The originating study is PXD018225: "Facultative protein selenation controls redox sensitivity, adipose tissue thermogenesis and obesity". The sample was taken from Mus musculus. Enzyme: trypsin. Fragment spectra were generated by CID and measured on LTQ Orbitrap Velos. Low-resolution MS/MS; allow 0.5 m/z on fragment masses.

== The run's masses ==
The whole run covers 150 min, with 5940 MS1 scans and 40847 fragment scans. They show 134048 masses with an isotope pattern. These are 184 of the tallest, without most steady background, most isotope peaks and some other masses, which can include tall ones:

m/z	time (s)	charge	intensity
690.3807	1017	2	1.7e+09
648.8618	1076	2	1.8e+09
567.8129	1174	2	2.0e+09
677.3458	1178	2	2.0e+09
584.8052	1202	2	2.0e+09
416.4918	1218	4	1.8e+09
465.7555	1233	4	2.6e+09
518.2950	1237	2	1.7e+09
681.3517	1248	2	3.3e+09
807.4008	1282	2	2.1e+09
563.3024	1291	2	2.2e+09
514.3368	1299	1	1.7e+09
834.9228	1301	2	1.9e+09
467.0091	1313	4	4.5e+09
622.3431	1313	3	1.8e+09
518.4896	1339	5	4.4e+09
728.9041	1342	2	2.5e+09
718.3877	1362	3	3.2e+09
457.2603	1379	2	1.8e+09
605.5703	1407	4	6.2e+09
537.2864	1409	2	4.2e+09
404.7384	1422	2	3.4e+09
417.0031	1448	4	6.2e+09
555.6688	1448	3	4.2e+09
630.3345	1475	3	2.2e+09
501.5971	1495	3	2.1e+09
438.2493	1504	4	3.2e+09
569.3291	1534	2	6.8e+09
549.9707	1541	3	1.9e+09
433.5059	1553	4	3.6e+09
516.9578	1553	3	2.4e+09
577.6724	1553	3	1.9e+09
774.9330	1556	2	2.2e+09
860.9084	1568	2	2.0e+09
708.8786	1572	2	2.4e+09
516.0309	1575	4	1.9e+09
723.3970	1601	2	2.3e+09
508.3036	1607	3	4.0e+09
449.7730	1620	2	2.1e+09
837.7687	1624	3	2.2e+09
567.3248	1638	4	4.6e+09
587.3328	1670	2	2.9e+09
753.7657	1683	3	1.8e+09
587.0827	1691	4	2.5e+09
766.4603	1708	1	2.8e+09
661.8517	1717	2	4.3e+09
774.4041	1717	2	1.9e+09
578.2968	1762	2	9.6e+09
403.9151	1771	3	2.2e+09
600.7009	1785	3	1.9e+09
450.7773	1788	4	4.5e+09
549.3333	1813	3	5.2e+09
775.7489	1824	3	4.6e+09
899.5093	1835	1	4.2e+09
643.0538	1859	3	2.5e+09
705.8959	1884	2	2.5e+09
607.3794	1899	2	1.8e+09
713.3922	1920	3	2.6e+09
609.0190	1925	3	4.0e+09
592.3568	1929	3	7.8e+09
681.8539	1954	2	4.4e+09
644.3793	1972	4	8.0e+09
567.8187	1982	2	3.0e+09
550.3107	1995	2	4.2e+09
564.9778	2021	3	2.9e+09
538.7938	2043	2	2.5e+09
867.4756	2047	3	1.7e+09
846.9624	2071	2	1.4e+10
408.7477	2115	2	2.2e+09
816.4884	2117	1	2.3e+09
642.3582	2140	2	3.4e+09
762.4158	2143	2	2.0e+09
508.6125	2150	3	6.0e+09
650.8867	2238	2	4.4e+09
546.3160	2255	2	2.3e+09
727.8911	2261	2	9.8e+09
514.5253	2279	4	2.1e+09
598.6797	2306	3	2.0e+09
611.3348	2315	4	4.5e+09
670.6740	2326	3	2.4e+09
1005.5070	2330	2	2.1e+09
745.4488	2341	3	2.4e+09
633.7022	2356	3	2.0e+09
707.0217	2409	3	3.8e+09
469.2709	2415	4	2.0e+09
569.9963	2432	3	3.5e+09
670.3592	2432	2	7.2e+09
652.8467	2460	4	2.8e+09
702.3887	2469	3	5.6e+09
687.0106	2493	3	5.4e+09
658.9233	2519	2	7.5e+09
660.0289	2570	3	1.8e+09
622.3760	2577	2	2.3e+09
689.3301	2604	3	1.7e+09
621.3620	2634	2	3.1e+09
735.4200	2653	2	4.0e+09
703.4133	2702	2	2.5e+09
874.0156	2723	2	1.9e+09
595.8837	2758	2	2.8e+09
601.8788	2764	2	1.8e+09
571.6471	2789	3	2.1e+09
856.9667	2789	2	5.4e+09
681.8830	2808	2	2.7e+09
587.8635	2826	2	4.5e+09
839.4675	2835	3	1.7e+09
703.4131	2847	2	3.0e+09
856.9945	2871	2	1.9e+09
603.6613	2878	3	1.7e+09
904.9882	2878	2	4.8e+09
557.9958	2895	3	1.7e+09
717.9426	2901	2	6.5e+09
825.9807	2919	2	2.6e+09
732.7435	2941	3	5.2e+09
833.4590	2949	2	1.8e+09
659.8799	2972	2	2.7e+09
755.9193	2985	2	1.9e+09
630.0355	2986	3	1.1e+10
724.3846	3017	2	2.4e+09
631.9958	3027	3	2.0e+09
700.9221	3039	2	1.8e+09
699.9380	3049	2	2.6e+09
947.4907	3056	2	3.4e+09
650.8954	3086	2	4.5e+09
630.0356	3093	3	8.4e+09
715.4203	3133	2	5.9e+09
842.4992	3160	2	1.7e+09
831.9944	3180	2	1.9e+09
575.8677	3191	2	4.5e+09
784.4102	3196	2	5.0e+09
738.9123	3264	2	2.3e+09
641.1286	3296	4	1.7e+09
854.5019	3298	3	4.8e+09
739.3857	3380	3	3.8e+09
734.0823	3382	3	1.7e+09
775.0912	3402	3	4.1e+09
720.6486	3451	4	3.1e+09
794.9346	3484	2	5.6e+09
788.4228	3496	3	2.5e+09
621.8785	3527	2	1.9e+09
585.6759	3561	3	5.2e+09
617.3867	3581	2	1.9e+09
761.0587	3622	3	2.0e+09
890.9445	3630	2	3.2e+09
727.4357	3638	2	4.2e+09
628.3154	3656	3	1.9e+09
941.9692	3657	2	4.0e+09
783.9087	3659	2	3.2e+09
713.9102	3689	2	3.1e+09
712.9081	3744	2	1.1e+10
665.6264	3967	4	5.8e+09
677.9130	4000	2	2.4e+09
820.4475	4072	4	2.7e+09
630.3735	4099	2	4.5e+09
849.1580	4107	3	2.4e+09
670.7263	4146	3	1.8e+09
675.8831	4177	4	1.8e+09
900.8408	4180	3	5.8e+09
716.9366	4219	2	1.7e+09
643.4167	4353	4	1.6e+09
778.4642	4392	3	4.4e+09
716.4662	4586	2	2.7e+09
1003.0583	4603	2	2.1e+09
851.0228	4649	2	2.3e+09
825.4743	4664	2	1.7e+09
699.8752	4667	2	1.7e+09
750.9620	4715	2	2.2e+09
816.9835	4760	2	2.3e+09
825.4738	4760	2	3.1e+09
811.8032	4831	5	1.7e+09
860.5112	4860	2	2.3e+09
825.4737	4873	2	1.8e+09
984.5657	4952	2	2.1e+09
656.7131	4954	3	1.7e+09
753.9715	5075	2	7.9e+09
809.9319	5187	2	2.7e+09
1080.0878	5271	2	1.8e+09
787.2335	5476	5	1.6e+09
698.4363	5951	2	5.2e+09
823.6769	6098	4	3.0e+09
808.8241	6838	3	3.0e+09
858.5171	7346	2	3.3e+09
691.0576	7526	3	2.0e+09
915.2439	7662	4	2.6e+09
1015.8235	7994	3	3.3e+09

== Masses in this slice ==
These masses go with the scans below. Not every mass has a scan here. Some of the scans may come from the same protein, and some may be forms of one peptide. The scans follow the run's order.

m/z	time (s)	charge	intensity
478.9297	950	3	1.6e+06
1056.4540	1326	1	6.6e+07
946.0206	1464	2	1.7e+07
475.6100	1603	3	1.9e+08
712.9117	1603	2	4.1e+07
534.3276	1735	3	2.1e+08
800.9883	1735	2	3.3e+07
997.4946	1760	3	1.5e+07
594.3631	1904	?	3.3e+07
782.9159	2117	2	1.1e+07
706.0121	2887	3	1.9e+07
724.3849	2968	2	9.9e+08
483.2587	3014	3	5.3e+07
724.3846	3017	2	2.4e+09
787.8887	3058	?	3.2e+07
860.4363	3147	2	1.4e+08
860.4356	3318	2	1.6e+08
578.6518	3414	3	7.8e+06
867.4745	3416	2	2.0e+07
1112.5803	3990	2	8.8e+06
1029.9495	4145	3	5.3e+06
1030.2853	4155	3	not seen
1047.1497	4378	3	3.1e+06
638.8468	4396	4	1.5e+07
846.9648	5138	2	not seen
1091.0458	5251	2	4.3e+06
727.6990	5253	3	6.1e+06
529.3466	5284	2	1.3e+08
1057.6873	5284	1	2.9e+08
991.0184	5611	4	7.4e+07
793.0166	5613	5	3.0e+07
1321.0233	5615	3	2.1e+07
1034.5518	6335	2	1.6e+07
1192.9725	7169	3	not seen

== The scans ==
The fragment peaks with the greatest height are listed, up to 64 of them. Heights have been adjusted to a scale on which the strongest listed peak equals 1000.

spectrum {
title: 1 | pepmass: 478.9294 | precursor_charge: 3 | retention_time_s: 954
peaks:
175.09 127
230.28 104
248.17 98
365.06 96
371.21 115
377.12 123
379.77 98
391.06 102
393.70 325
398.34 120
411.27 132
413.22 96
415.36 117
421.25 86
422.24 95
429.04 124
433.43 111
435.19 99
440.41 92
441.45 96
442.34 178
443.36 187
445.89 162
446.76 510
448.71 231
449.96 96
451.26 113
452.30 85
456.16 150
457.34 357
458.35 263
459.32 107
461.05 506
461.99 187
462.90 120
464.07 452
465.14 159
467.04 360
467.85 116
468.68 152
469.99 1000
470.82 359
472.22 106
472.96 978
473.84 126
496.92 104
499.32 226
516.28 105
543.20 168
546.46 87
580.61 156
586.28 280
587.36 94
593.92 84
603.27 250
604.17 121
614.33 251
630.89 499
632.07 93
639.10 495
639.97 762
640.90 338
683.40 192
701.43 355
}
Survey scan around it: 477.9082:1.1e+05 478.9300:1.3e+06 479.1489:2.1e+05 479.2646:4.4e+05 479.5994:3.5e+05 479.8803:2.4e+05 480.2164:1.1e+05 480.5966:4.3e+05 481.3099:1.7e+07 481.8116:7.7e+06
Possible peptides: {"[TMT6plex]-IEAASMSGAGRR": "very strong"}
Interpreted peaks:
175.09 → y1
516.28 → y5
603.27 → y6
411.27 → y8 2+
446.76 → y9 2+
472.22 → b2
543.20 → b3
614.33 → b4
701.43 → b5
630.89 → b11 2+
683.40 → b5-H2O
472.96 → p-H2O 3+
604.17 → y6 isotope

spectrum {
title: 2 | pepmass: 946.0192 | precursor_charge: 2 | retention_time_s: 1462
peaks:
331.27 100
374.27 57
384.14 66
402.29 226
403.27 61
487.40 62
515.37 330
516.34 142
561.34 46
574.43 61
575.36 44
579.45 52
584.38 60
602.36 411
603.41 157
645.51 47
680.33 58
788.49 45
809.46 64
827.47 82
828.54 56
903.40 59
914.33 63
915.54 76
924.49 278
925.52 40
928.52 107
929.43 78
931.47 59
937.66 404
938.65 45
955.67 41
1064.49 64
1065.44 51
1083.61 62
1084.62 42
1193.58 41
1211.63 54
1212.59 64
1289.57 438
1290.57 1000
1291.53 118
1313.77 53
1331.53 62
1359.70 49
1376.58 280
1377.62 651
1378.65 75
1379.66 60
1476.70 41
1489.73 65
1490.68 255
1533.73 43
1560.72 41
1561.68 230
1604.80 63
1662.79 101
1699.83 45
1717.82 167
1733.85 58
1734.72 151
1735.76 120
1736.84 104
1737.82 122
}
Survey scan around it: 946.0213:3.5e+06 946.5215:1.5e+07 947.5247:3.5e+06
Possible peptides: {"[TMT6plex]-TALSPQQQQTYGAIR": "very strong"}
Interpreted peaks:
579.45 → y5
680.33 → y6
1064.49 → y9
1289.57 → y11
645.51 → y11 2+
1376.58 → y12
1489.73 → y13
1560.72 → y14
331.27 → b1
402.29 → b2
515.37 → b3
602.36 → b4
827.47 → b6
955.67 → b7
1083.61 → b8
1211.63 → b9
561.34 → y5-H2O
1359.70 → y12-NH3
384.14 → b2-H2O
584.38 → b4-H2O
809.46 → b6-H2O
1193.58 → b9-H2O
1699.83 → b14-NH3
374.27 → a2
487.40 → a3
574.43 → a4
403.27 → b2 isotope
516.34 → b3 isotope
603.41 → b4 isotope
828.54 → b6 isotope
1065.44 → y9 isotope
1084.62 → b8 isotope

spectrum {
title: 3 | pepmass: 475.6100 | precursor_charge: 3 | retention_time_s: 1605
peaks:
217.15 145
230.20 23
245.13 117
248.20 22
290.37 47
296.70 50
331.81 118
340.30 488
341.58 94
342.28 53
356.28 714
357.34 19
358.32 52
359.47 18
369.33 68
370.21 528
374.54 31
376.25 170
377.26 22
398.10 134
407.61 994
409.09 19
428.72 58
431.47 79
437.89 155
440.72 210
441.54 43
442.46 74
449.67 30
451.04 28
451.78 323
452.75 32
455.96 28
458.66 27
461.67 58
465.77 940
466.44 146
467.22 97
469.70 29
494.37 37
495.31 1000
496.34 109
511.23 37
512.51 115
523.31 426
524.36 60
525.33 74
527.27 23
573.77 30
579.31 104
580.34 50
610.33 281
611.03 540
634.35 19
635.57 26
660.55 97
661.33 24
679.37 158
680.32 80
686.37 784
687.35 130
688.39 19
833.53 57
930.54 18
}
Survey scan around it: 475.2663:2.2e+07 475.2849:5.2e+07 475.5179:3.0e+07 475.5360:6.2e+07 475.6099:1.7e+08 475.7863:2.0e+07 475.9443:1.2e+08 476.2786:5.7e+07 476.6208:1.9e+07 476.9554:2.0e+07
Possible peptides: {"[TMT6plex]-QHPFYFK[TMT6plex]": "very strong"}
Interpreted peaks:
376.25 → y1
523.31 → y2
686.37 → y3
833.53 → y4
930.54 → y5
465.77 → y5 2+
495.31 → b2
248.20 → b2 2+
296.70 → b3 2+
370.21 → b4 2+
451.78 → b5 2+
377.26 → y1 isotope
496.34 → b2 isotope
524.36 → y2 isotope
687.35 → y3 isotope

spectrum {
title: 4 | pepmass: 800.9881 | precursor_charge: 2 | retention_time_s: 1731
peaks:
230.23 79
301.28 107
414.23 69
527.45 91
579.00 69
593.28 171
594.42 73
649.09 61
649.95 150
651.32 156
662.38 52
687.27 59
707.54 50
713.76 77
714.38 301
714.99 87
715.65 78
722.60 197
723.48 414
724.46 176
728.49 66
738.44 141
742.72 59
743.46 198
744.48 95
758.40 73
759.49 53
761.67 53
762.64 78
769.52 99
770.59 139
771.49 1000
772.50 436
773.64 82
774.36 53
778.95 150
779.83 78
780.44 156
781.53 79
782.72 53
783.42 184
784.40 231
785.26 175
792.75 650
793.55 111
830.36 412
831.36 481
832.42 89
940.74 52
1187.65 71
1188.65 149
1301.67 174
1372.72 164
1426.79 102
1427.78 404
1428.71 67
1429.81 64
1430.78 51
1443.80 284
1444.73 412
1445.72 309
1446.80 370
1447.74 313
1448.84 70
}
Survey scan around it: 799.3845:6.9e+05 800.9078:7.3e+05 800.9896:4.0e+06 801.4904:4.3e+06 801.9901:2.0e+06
Possible peptides: {"[TMT6plex]-ALK[TMT6plex]PANMLER": "very strong"}
Interpreted peaks:
662.38 → y5
830.36 → y7
1187.65 → y8
651.32 → y9 2+
301.28 → b1
414.23 → b2
771.49 → b3
527.45 → b6 2+
1426.79 → b9
714.38 → b9 2+
743.46 → a3
772.50 → b3 isotope

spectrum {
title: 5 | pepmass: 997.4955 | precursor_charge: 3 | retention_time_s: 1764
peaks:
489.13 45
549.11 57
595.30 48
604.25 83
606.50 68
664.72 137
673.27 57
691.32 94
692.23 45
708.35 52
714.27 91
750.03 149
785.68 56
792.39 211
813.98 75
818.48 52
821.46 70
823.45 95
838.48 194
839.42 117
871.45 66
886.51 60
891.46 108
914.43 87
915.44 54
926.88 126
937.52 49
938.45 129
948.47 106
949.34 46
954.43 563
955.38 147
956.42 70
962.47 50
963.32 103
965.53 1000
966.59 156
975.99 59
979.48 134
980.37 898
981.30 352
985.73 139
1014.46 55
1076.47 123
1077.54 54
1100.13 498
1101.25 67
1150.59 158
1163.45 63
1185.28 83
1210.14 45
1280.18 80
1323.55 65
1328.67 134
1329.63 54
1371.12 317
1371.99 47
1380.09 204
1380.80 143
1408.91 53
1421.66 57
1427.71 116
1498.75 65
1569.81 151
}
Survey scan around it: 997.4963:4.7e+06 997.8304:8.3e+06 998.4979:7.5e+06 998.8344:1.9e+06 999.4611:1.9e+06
Possible peptides: {"[TMT6plex]-AAAQEADGAGSAVVAAGGGSSGQVTSN[Deamidated]GSIGR": "strong"}
Interpreted peaks:
489.13 → y5
604.25 → y6
691.32 → y7
792.39 → y8
891.46 → y9
1076.47 → y11
1163.45 → y12
1421.66 → y16
886.51 → b7
1014.46 → b9
1328.67 → b13
1427.71 → b14
1498.75 → b15
750.03 → b15 2+
1569.81 → b16
813.98 → b17 2+
914.43 → b20 2+
1100.13 → b24 2+
1150.59 → b25 2+
1280.18 → b28 2+
1323.55 → b29 2+
1380.09 → b30 2+
1408.91 → b31 2+
673.27 → y7-H2O
1185.28 → b26-H2O 2+
1371.12 → b30-H2O 2+
692.23 → y7 isotope
1077.54 → y11 isotope
1329.63 → b13 isotope

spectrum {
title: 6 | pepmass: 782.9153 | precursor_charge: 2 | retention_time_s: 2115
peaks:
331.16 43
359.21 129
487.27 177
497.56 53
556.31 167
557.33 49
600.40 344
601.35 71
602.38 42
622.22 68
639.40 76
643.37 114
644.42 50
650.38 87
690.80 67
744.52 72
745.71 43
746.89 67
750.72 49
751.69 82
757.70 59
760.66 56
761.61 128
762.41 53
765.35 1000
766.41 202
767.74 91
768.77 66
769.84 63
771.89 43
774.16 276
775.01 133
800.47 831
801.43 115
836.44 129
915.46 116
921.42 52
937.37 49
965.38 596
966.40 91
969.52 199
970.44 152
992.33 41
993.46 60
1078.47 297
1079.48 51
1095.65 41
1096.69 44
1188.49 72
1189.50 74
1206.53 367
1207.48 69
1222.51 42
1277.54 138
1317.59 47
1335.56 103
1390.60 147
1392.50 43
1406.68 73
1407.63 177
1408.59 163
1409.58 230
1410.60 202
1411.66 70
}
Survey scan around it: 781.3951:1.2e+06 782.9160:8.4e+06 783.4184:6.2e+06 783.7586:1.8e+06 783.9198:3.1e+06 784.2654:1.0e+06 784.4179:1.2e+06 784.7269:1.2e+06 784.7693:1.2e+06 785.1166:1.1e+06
Possible peptides: {"[TMT6plex]-EQYDAELQALR": "very strong"}
Interpreted peaks:
600.40 → y5
800.47 → y7
915.46 → y8
650.38 → b3
765.35 → b4
836.44 → b5
965.38 → b6
1277.54 → b9
1390.60 → b10
331.16 → a1
622.22 → a3
937.37 → a6
359.21 → y3 or b1
487.27 → b2 or y4
1078.47 → b7 or y9
1206.53 → y10 or b8
774.16 → p-H2O 2+
601.35 → y5 isotope
766.41 → b4 isotope
801.43 → y7 isotope
966.40 → b6 isotope

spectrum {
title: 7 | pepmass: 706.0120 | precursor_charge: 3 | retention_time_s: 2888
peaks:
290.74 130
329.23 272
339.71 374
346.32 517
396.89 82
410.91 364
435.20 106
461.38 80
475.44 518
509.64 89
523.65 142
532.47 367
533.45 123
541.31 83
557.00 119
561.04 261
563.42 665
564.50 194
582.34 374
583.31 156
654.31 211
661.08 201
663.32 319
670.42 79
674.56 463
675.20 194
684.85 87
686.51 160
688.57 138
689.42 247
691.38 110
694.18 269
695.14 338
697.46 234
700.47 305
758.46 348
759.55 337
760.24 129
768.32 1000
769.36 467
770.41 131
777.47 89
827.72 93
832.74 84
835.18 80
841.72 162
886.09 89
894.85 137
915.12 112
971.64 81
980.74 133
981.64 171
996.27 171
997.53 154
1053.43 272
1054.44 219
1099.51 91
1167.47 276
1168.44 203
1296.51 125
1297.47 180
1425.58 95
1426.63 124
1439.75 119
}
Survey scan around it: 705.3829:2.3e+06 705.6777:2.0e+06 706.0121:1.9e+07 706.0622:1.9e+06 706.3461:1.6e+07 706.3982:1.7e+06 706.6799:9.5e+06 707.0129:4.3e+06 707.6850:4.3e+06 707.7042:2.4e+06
Possible peptides: {"[TMT6plex]-VPHQEENGC[Nethylmaleimide]ADFFIR": "very strong"}
Interpreted peaks:
435.20 → y3
582.34 → y4
697.46 → y5
768.32 → y6
1053.43 → y8
1167.47 → y9
1296.51 → y10
1425.58 → y11
777.47 → y12 2+
894.85 → y14 2+
329.23 → b1
563.42 → b3
691.38 → b4
346.32 → b4 2+
410.91 → b5 2+
475.44 → b6 2+
532.47 → b7 2+
561.04 → b8 2+
674.56 → b9 2+
841.72 → b12 2+
915.12 → b13 2+
971.64 → b14 2+
564.50 → b3 isotope
583.31 → y4 isotope
769.36 → y6 isotope
1054.44 → y8 isotope
1168.44 → y9 isotope

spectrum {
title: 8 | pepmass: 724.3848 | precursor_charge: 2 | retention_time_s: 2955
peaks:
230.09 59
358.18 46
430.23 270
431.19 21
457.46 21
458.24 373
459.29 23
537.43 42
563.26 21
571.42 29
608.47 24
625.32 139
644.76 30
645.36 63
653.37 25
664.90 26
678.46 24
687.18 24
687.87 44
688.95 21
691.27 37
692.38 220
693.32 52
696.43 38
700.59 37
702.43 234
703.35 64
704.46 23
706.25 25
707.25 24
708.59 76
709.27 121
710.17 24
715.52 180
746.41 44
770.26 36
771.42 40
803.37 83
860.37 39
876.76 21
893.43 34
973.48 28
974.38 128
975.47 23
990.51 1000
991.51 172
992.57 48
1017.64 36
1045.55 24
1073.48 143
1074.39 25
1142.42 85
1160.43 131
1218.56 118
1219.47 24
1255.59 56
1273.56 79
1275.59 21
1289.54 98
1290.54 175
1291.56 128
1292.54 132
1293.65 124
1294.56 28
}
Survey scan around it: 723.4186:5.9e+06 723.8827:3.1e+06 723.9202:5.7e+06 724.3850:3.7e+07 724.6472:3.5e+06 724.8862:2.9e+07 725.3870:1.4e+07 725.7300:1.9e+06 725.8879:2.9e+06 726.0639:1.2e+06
Possible peptides: {"[TMT6plex]-C[Nethylmaleimide]PFTGNVSIR": "very strong"}
Interpreted peaks:
645.36 → y6
746.41 → y7
893.43 → y8
990.51 → y9
458.24 → b1
702.43 → b3
803.37 → b4
860.37 → b5
974.38 → b6
1073.48 → b7
1160.43 → b8
1273.56 → b9
358.18 → y3-NH3
973.48 → y9-NH3
1142.42 → b8-H2O
1255.59 → b9-H2O
430.23 → a1
1045.55 → a7
715.52 → p-H2O 2+
459.29 → b1 isotope
703.35 → b3 isotope
975.47 → b6 isotope
991.51 → y9 isotope
1074.39 → b7 isotope

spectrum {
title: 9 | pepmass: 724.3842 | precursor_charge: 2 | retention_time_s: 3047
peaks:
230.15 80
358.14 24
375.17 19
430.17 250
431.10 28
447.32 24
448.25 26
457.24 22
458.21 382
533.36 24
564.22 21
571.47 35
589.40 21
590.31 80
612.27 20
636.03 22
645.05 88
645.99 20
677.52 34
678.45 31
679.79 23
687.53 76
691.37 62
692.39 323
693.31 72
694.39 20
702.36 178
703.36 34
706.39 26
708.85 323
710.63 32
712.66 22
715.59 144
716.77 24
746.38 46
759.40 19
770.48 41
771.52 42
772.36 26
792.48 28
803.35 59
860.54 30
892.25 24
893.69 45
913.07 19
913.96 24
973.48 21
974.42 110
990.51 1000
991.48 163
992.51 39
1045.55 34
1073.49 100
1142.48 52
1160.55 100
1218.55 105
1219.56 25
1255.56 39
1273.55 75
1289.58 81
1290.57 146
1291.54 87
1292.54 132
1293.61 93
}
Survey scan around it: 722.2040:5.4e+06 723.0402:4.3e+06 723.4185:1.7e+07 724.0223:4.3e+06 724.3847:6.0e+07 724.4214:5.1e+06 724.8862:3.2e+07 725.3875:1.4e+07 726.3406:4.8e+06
The same precursor as scan 8, but 2 min later. Recurring here: scan 8's b3, b4, b6, b7, b8, b9, y7 and y9.
Possible peptides: {"[TMT6plex]-C[Nethylmaleimide]PFTGNVSIR": "very strong"}
Interpreted peaks:
375.17 → y3
746.38 → y7
447.32 → y8 2+
990.51 → y9
458.21 → b1
702.36 → b3
803.35 → b4
974.42 → b6
1073.49 → b7
1160.55 → b8
1273.55 → b9
358.14 → y3-NH3
457.24 → y4-NH3
973.48 → y9-NH3
1142.48 → b8-H2O
1255.56 → b9-H2O
430.17 → a1
1045.55 → a7
715.59 → p-H2O 2+
703.36 → b3 isotope
991.48 → y9 isotope

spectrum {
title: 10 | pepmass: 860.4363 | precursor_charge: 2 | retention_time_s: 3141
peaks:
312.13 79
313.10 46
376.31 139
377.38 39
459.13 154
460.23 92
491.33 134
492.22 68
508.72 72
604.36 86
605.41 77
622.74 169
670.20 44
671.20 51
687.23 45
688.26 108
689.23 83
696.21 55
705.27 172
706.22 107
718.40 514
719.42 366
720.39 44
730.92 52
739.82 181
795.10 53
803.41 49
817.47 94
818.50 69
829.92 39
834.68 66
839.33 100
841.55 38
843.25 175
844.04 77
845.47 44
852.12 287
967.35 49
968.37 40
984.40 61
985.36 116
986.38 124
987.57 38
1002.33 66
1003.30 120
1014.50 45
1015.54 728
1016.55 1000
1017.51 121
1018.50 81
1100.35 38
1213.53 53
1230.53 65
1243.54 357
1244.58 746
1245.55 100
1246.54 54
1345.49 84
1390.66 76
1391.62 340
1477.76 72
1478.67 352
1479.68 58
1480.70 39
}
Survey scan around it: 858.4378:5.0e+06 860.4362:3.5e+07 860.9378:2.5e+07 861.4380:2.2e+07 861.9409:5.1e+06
Possible peptides: {"NQSFC[Nethylmaleimide]PTVNLDK[TMT6plex]": "very strong"}
Interpreted peaks:
376.31 → y1
491.33 → y2
604.36 → y3
718.40 → y4
817.47 → y5
1015.54 → y7
1243.54 → y8
622.74 → y8 2+
1390.66 → y9
1477.76 → y10
739.82 → y10 2+
803.41 → y11 2+
705.27 → b5
1002.33 → b8
312.13 → b3-H2O
459.13 → b4-H2O
687.23 → b5-H2O
688.26 → b5-NH3
984.40 → b8-H2O
985.36 → b8-NH3
377.38 → y1 isotope

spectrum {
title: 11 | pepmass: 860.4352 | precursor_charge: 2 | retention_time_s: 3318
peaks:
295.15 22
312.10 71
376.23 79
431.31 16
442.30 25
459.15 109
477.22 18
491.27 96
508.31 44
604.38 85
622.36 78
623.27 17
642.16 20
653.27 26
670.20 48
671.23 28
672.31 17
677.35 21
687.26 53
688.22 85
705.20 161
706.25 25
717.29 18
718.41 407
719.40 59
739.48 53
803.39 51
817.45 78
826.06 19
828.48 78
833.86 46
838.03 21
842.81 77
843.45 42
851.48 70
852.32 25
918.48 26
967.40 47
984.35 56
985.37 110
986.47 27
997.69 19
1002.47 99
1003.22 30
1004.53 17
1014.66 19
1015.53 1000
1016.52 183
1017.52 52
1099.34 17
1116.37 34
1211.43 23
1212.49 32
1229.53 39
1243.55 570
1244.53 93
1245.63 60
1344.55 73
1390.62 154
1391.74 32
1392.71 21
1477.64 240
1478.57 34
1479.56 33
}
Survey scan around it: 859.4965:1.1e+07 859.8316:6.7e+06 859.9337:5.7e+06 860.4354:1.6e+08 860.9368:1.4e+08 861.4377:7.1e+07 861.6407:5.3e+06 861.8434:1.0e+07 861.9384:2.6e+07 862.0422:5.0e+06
Same precursor as scan 10, but 3 min later. The peaks in common include scan 10's y5, y7, y8, y8 2+, y9, y10, y10 2+ and y11 2+.
Possible peptides: {"NQSFC[Nethylmaleimide]PTVNLDK[TMT6plex]": "very strong"}
Interpreted peaks:
376.23 → y1
491.27 → y2
604.38 → y3
718.41 → y4
817.45 → y5
918.48 → y6
1015.53 → y7
508.31 → y7 2+
1243.55 → y8
622.36 → y8 2+
1390.62 → y9
1477.64 → y10
739.48 → y10 2+
803.39 → y11 2+
477.22 → b4
705.20 → b5
1002.47 → b8
1116.37 → b9
1229.53 → b10
1344.55 → b11
312.10 → b3-H2O
459.15 → b4-H2O
687.26 → b5-H2O
688.22 → b5-NH3
984.35 → b8-H2O
985.37 → b8-NH3
1211.43 → b10-H2O
1212.49 → b10-NH3
677.35 → a5
851.48 → p-H2O 2+
706.25 → b5 isotope
719.40 → y4 isotope
986.47 → b8-NH3 isotope
1016.52 → y7 isotope
1244.53 → y8 isotope
1391.74 → y9 isotope
1478.57 → y10 isotope

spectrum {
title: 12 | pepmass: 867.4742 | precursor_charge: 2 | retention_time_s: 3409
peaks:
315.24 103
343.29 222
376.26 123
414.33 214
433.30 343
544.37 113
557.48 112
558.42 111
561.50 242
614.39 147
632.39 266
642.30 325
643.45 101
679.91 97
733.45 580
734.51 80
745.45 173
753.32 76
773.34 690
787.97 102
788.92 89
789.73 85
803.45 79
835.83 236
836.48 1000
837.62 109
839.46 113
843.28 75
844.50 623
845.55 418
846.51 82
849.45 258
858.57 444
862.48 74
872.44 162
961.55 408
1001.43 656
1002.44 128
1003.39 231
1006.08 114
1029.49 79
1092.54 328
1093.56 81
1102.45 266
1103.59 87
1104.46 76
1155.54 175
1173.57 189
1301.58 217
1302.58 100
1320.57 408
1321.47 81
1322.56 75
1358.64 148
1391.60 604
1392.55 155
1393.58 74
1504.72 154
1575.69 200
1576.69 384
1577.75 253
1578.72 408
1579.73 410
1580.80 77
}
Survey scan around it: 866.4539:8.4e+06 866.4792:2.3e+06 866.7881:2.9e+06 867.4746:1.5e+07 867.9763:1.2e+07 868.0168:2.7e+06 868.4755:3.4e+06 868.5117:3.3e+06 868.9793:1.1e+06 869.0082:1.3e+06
Possible peptides: {"[TMT6plex]-LAC[Nethylmaleimide]MVETAQGK[TMT6plex]": "very strong"}
Interpreted peaks:
376.26 → y1
433.30 → y2
561.50 → y3
632.39 → y4
733.45 → y5
862.48 → y6
961.55 → y7
1092.54 → y8
1320.57 → y9
1391.60 → y10
343.29 → b1
414.33 → b2
642.30 → b3
773.34 → b4
872.44 → b5
1001.43 → b6
1102.45 → b7
1173.57 → b8
1301.58 → b9
1358.64 → b10
544.37 → y3-NH3
1155.54 → b8-H2O
315.24 → a1
614.39 → y4-H2O or a3
858.57 → p-H2O 2+
643.45 → b3 isotope
734.51 → y5 isotope
1002.44 → b6 isotope
1093.56 → y8 isotope
1103.59 → b7 isotope
1321.47 → y9 isotope
1392.55 → y10 isotope

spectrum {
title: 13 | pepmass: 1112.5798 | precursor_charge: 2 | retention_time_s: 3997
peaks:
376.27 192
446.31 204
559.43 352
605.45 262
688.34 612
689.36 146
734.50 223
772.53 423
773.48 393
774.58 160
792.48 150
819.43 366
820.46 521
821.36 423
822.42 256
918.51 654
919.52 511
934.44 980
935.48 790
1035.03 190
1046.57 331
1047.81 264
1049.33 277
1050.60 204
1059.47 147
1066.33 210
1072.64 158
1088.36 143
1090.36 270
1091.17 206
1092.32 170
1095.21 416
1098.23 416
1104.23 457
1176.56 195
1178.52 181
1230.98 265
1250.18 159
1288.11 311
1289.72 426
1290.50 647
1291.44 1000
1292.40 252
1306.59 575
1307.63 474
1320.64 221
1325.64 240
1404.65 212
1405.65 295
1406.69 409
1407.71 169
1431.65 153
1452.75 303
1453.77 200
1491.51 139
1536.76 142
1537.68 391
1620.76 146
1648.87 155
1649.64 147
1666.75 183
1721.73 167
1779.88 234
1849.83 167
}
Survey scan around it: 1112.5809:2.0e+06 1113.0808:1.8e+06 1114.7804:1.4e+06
Possible peptides: {"[TMT6plex]-SELEMVQEDLSETQK[TMT6plex]": "very strong"}
Interpreted peaks:
376.27 → y1
605.45 → y3
734.50 → y4
934.44 → y6
1049.33 → y7
1178.52 → y8
1306.59 → y9
1405.65 → y10
1536.76 → y11
446.31 → b2
559.43 → b3
688.34 → b4
819.43 → b5
918.51 → b6
1046.57 → b7
1290.50 → b9
689.36 → b4 isotope
1307.63 → y9 isotope

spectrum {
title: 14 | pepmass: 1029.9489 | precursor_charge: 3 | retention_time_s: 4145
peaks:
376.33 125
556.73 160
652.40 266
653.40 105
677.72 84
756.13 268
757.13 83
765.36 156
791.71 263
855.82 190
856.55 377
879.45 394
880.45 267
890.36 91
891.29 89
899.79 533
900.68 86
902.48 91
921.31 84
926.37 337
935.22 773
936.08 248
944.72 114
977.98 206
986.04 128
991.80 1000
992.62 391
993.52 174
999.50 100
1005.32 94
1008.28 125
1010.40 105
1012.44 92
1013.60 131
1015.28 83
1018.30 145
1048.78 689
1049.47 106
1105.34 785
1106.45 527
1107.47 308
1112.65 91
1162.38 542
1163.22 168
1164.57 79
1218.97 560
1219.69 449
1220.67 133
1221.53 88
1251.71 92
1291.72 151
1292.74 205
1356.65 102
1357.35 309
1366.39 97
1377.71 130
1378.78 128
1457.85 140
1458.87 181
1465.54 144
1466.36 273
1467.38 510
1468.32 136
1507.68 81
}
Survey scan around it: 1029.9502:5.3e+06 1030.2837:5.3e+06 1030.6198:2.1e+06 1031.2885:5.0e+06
Possible peptides: {"[TMT6plex]-K[TMT6plex]K[TMT6plex]PAPATEAESALNLNLFEK[TMT6plex]": "very strong"}
Interpreted peaks:
376.33 → y1
652.40 → y3
765.36 → y4
879.45 → y5
1219.69 → y8
1377.71 → y10
944.72 → b2
1112.65 → b4
756.13 → b8 2+
791.71 → b9 2+
899.79 → b11 2+
935.22 → b12 2+
991.80 → b13 2+
1048.78 → b14 2+
1105.34 → b15 2+
1162.38 → b16 2+
1218.97 → b17 2+
1292.74 → b18 2+
1356.65 → b19 2+
653.40 → y3 isotope
880.45 → y5 isotope
1220.67 → y8 isotope
1378.78 → y10 isotope

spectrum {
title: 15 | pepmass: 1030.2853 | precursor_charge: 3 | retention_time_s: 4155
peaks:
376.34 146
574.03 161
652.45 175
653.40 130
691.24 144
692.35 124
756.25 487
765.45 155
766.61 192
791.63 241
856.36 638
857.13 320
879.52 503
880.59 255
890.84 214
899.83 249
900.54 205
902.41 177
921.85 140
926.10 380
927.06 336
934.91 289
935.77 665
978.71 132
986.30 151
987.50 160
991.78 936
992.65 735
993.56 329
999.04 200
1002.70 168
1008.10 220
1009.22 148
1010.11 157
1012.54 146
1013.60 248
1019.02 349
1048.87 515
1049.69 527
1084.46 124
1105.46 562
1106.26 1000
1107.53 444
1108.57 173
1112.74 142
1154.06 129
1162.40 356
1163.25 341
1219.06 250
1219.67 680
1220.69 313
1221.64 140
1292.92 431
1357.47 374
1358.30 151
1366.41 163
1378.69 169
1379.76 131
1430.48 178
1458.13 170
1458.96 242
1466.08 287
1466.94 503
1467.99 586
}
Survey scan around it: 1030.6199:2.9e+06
Relative to scan 14, the neutral mass is about 1.01 Da heavier. The peaks in common include scan 14's b13 2+, b14 2+, b15 2+, b18 2+, y1, y3, y4 and y5.
Possible peptides: {"[TMT6plex]-K[TMT6plex]K[TMT6plex]PAPATEAESALN[Deamidated]LNLFEK[TMT6plex]": "weak", "[TMT6plex]-K[TMT6plex]K[TMT6plex]PAPATEAESALNLN[Deamidated]LFEK[TMT6plex]": "very weak", "[TMT6plex]-K[TMT6plex]K[TMT6plex]PAPATEAESALNLNLFEK[TMT6plex] selected as M+1": "very weak"}
A deamidated peptide is hard to tell from a heavier isotope of the unmodified one.
Interpreted peaks, taking the likeliest candidate:
376.34 → y1
652.45 → y3
765.45 → y4
879.52 → y5
1107.53 → y7
1378.69 → y10
1112.74 → b4
756.25 → b8 2+
791.63 → b9 2+
856.36 → b10 2+
899.83 → b11 2+
934.91 → b12 2+
991.78 → b13 2+
1048.87 → b14 2+
1105.46 → b15 2+
1219.67 → b17 2+
1292.92 → b18 2+
1357.47 → b19 2+
926.10 → b12-H2O 2+
1013.60 → a3
880.59 → y5 isotope
1108.57 → y7 isotope
1379.76 → y10 isotope

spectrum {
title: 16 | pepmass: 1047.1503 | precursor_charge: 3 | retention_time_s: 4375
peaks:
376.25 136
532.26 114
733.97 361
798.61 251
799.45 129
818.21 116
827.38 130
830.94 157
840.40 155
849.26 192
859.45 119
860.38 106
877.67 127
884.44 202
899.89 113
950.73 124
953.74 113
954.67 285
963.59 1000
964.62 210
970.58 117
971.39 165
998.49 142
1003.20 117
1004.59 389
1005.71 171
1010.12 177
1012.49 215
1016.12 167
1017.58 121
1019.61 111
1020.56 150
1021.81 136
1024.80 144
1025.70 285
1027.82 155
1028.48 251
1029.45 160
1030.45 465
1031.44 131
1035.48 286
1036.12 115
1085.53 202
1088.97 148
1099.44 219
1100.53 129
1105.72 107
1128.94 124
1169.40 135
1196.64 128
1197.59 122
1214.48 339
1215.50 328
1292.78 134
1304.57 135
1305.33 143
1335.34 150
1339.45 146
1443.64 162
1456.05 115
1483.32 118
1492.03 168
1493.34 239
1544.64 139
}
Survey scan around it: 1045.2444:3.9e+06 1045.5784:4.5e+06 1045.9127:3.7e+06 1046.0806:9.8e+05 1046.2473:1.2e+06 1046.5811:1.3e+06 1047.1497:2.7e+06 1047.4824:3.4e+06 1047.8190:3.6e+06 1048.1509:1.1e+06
Possible peptides: {"[TMT6plex]-LEFFGFEDHDETGGDEGGSGSSNYK[TMT6plex]": "very strong"}
Interpreted peaks:
376.25 → y1
827.38 → y5
884.44 → y6
971.39 → y7
1028.48 → y8
1214.48 → y10
1443.64 → y13
1544.64 → y14
970.58 → b6
1099.44 → b7
733.97 → b10 2+
877.67 → b13 2+
1027.82 → b16 2+
1128.94 → b19 2+
963.59 → y17 2+ or b15 2+
1085.53 → y9 or y19 2+
1029.45 → y8 isotope
1100.53 → b7 isotope
1215.50 → y10 isotope

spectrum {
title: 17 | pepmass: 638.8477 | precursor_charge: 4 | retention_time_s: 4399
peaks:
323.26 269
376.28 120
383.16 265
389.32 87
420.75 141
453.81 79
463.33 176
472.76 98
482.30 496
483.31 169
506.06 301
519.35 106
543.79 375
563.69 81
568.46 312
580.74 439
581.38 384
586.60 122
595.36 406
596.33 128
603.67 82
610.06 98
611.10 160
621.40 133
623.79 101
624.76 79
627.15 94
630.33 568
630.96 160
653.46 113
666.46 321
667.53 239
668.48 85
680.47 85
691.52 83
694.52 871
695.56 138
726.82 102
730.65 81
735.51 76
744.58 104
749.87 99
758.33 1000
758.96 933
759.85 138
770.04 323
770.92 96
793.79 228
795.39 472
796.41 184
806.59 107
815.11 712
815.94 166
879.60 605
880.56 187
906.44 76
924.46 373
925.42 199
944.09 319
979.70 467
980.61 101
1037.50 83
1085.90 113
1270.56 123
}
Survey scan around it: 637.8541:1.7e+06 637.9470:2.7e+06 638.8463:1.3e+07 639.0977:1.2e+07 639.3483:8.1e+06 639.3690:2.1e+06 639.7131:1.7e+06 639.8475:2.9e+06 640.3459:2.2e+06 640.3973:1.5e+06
Possible peptides: {"[TMT6plex]-K[TMT6plex]C[Nethylmaleimide]ESEVQQLEEALVHAR": "very strong"}
Interpreted peaks:
383.16 → y3
482.30 → y4
595.36 → y5
666.46 → y6
795.39 → y7
924.46 → y8
1037.50 → y9
519.35 → y9 2+
472.76 → b3 2+
580.74 → b5 2+
630.33 → b6 2+
694.52 → b7 2+
758.33 → b8 2+
815.11 → b9 2+
879.60 → b10 2+
944.09 → b11 2+
979.70 → b12 2+
770.04 → b15 3+
906.44 → y8-H2O
453.81 → y8-H2O 2+
483.31 → y4 isotope
596.33 → y5 isotope
796.41 → y7 isotope
925.42 → y8 isotope

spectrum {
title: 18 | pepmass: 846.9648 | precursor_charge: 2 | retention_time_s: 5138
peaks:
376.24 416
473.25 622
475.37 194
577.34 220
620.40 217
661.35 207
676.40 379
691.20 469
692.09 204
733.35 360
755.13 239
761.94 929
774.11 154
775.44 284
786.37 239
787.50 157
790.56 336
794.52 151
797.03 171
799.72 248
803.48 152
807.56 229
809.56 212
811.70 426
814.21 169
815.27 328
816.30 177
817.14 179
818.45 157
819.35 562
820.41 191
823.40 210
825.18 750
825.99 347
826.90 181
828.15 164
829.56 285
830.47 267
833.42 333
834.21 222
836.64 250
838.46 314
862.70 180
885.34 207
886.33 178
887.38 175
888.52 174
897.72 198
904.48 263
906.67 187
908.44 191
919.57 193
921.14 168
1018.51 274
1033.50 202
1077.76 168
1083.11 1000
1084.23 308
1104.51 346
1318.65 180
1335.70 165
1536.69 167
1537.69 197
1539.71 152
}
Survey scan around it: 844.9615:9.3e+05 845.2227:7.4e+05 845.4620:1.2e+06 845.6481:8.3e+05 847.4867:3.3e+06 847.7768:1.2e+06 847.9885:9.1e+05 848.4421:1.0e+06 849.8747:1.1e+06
Possible peptides: not identified

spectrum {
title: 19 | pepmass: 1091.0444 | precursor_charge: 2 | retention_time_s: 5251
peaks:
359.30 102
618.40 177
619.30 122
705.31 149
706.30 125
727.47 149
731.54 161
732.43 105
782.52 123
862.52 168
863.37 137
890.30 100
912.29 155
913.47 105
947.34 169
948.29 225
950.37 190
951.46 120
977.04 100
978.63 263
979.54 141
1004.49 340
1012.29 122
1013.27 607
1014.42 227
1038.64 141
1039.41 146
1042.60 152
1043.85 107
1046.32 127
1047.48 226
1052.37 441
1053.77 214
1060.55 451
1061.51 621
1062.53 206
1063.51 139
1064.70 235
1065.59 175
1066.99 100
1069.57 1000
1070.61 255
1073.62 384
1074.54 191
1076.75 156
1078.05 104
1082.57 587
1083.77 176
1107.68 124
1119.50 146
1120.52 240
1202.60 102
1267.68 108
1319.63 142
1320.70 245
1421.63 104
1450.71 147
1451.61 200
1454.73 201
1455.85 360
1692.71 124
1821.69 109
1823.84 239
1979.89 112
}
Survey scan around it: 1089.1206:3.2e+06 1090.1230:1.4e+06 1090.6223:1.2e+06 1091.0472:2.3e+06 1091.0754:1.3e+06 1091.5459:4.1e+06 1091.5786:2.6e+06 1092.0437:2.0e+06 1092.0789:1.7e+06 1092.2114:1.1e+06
Possible peptides: {"[TMT6plex]-MEQLMSITQEETENLR": "strong"}
Interpreted peaks:
890.30 → y7
1119.50 → y9
1319.63 → y11
1450.71 → y12
782.52 → y13 2+
618.40 → b3
731.54 → b4
862.52 → b5

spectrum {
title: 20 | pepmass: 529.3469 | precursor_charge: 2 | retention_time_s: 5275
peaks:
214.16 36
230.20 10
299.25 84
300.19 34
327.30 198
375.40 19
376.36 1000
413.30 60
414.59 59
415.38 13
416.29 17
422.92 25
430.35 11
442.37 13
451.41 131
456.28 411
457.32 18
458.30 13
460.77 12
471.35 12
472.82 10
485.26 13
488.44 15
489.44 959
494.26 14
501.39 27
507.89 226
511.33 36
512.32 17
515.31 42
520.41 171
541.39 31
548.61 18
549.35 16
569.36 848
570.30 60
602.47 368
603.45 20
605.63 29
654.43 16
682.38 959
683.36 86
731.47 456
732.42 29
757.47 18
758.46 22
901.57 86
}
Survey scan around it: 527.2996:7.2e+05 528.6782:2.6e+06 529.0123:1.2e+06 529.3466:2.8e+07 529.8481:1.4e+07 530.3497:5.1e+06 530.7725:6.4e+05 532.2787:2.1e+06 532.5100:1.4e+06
Possible peptides: {"[Acetyl]-VSVQLIK[TMT6plex]": "strong"}
Interpreted peaks:
376.36 → y1
489.44 → y2
602.47 → y3
456.28 → b4
569.36 → b5
682.38 → b6
541.39 → a5
520.41 → p-H2O 2+
457.32 → b4 isotope
570.30 → b5 isotope
603.45 → y3 isotope
683.36 → b6 isotope

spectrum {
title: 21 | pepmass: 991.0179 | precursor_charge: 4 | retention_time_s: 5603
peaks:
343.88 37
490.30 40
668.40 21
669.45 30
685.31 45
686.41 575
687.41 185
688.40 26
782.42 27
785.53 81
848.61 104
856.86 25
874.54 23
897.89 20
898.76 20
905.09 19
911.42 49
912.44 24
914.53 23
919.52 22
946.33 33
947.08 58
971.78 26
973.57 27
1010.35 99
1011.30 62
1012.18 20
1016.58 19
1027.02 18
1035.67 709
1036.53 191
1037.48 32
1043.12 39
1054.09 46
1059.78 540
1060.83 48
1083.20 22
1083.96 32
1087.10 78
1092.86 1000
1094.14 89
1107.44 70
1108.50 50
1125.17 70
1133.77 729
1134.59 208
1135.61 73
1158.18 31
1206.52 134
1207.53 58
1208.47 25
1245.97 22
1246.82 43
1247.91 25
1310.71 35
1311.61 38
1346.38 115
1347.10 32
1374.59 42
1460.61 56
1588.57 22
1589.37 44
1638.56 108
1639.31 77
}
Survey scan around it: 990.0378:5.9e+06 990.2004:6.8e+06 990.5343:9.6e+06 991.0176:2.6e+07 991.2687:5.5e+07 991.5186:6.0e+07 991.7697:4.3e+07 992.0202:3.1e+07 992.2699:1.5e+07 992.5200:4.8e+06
Possible peptides: {"[TMT6plex]-DALPEYSTFDVNMK[TMT6plex]PVPQEAC[Nethylmaleimide]QEVPVNK[TMT6plex]": "very strong"}
Interpreted peaks:
490.30 → y2
686.41 → y4
343.88 → y4 2+
785.53 → y5
914.53 → y6
848.61 → y12 2+
1206.52 → y27 3+
1035.67 → b14 2+
1083.96 → b15 2+
1133.77 → b16 2+
1310.71 → b19 2+
1346.38 → b20 2+
1638.56 → b24 2+
668.40 → y4-H2O
669.45 → y4-NH3
687.41 → y4 isotope

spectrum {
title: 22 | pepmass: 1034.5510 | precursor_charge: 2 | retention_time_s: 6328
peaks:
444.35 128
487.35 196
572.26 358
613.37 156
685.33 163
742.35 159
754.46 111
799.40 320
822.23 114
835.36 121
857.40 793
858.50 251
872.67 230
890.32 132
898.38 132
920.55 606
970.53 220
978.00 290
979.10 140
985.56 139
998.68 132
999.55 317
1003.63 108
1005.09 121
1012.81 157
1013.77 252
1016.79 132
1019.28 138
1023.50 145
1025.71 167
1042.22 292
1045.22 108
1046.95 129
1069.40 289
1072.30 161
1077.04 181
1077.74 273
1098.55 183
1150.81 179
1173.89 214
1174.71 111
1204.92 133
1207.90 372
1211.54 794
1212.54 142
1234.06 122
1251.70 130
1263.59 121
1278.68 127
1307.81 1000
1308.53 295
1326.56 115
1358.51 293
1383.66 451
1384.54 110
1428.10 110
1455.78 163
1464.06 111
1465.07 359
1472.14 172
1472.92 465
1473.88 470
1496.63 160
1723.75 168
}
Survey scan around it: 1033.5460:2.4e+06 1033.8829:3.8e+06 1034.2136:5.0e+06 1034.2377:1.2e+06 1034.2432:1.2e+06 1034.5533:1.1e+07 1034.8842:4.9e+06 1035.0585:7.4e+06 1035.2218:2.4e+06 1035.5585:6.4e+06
Possible peptides: {"[TMT6plex]-DVQIGDIVTVGEC[Nethylmaleimide]RPL": "very strong"}
Interpreted peaks:
613.37 → y4
799.40 → y6
898.38 → y7
999.55 → y8
1098.55 → y9
1211.54 → y10
1326.56 → y11
1383.66 → y12
1496.63 → y13
1723.75 → y15
444.35 → b2
572.26 → b3
685.33 → b4
857.40 → b6
970.53 → b7
1455.78 → b12
920.55 → b14 2+
1251.70 → b10-H2O
742.35 → y5 or b5
1025.71 → p-H2O 2+
858.50 → b6 isotope
1212.54 → y10 isotope
1384.54 → y12 isotope

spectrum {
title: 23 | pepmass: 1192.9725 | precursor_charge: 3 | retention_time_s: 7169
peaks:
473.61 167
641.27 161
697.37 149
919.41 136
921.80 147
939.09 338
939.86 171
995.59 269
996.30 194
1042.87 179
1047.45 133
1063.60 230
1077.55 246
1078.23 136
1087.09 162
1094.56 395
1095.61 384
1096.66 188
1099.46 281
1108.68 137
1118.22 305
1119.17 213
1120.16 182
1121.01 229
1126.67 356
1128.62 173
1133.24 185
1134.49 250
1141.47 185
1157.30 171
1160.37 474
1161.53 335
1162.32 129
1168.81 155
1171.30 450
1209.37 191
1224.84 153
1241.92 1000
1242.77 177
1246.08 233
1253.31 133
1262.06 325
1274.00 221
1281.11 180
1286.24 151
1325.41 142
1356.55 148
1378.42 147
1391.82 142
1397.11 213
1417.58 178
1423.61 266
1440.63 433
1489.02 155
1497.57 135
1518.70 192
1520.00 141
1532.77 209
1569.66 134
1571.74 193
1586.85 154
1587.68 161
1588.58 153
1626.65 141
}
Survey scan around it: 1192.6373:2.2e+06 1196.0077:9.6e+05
Possible peptides: {"[TMT6plex]-EEFK[TMT6plex]QEVEGTAGLLYVDDPNWPGIGVVR selected as M+1": "strong"}
Interpreted peaks:
697.37 → y7
1094.56 → y10
1209.37 → y11
1423.61 → y13
1586.85 → y14
939.09 → b13 2+
995.59 → b14 2+
1126.67 → b16 2+
1241.92 → b18 2+
1440.63 → b21 2+
1489.02 → b22 2+
1281.11 → b19-H2O 2+
1077.55 → y10-NH3 or b15 2+
1587.68 → y14 isotope

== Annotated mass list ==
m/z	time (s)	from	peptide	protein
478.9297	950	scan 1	[TMT6plex]-IEAASMSGAGRR	Lrp1
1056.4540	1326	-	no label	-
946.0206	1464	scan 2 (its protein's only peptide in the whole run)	[TMT6plex]-TALSPQQQQTYGAIR	Tmem63a (rests on one peptide)
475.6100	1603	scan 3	[TMT6plex]-QHPFYFK[TMT6plex]	Naa15
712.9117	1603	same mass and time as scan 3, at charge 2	[TMT6plex]-QHPFYFK[TMT6plex]	Naa15
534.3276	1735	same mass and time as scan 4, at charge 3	[TMT6plex]-ALK[TMT6plex]PANMLER	Naa15
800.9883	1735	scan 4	[TMT6plex]-ALK[TMT6plex]PANMLER	Naa15
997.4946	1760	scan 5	[TMT6plex]-AAAQEADGAGSAVVAAGGGSSGQVTSN[Deamidated]GSIGR	Clptm1
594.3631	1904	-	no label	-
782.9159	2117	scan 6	[TMT6plex]-EQYDAELQALR	Cgnl1
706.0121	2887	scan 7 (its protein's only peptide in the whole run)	[TMT6plex]-VPHQEENGC[Nethylmaleimide]ADFFIR	Spred1 (rests on one peptide)
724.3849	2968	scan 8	[TMT6plex]-C[Nethylmaleimide]PFTGNVSIR	Rps11
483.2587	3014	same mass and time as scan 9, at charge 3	[TMT6plex]-C[Nethylmaleimide]PFTGNVSIR	Rps11
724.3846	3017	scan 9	[TMT6plex]-C[Nethylmaleimide]PFTGNVSIR	Rps11
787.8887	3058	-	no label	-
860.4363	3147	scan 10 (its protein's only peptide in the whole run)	NQSFC[Nethylmaleimide]PTVNLDK[TMT6plex]	Rpl27a (rests on one peptide)
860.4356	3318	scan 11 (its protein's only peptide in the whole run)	NQSFC[Nethylmaleimide]PTVNLDK[TMT6plex]	Rpl27a (rests on one peptide)
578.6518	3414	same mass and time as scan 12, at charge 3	[TMT6plex]-LAC[Nethylmaleimide]MVETAQGK[TMT6plex]	Dhx29
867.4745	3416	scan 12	[TMT6plex]-LAC[Nethylmaleimide]MVETAQGK[TMT6plex]	Dhx29
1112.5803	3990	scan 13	[TMT6plex]-SELEMVQEDLSETQK[TMT6plex]	Golga3
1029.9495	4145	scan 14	[TMT6plex]-K[TMT6plex]K[TMT6plex]PAPATEAESALNLNLFEK[TMT6plex]	Dhx29
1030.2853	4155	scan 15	[TMT6plex]-K[TMT6plex]K[TMT6plex]PAPATEAESALN[Deamidated]LNLFEK[TMT6plex] (uncertain)	Dhx29
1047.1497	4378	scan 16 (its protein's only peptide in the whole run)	[TMT6plex]-LEFFGFEDHDETGGDEGGSGSSNYK[TMT6plex]	Wapl (rests on one peptide)
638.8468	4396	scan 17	[TMT6plex]-K[TMT6plex]C[Nethylmaleimide]ESEVQQLEEALVHAR	Cgnl1
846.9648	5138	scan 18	no label	-
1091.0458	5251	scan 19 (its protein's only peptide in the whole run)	[TMT6plex]-MEQLMSITQEETENLR	Lrsam1 (rests on one peptide)
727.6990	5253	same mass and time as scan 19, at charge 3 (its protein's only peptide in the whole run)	[TMT6plex]-MEQLMSITQEETENLR	Lrsam1 (rests on one peptide)
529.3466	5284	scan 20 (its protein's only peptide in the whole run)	[Acetyl]-VSVQLIK[TMT6plex]	Gramd2a (rests on one peptide)
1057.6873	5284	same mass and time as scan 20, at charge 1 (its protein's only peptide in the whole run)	[Acetyl]-VSVQLIK[TMT6plex]	Gramd2a (rests on one peptide)
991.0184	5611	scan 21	[TMT6plex]-DALPEYSTFDVNMK[TMT6plex]PVPQEAC[Nethylmaleimide]QEVPVNK[TMT6plex]	Mrpl19
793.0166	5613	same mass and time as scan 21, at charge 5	[TMT6plex]-DALPEYSTFDVNMK[TMT6plex]PVPQEAC[Nethylmaleimide]QEVPVNK[TMT6plex]	Mrpl19
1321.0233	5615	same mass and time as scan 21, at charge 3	[TMT6plex]-DALPEYSTFDVNMK[TMT6plex]PVPQEAC[Nethylmaleimide]QEVPVNK[TMT6plex]	Mrpl19
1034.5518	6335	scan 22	[TMT6plex]-DVQIGDIVTVGEC[Nethylmaleimide]RPL	Rps11
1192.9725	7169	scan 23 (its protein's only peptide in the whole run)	[TMT6plex]-EEFK[TMT6plex]QEVEGTAGLLYVDDPNWPGIGVVR selected as M+1	Pdxdc1 (rests on one peptide)

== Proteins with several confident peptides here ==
- Scans 3 and 4: 2 peptides of N-alpha-acetyltransferase 15, NatA auxiliary subunit (Naa15, Q80UM3). These scans cover residues 267-276 and 550-556 of its 865 residues.
- Scans 6 and 17: 2 peptides of Cingulin-like protein 1 (Cgnl1, Q6AW69). These scans cover residues 779-789 and 864-880 of its 1297 residues.
- Scans 8, 9 and 22: 2 peptides of Small ribosomal subunit protein uS17 (Rps11, P62281). These scans cover residues 60-69 and 119-134 of its 158 residues.
- Scans 12, 14 and 15: 2 peptides of ATP-dependent RNA helicase DHX29 (Dhx29, Q6PGC1). These scans cover residues 325-344 and 1239-1249 of its 1365 residues.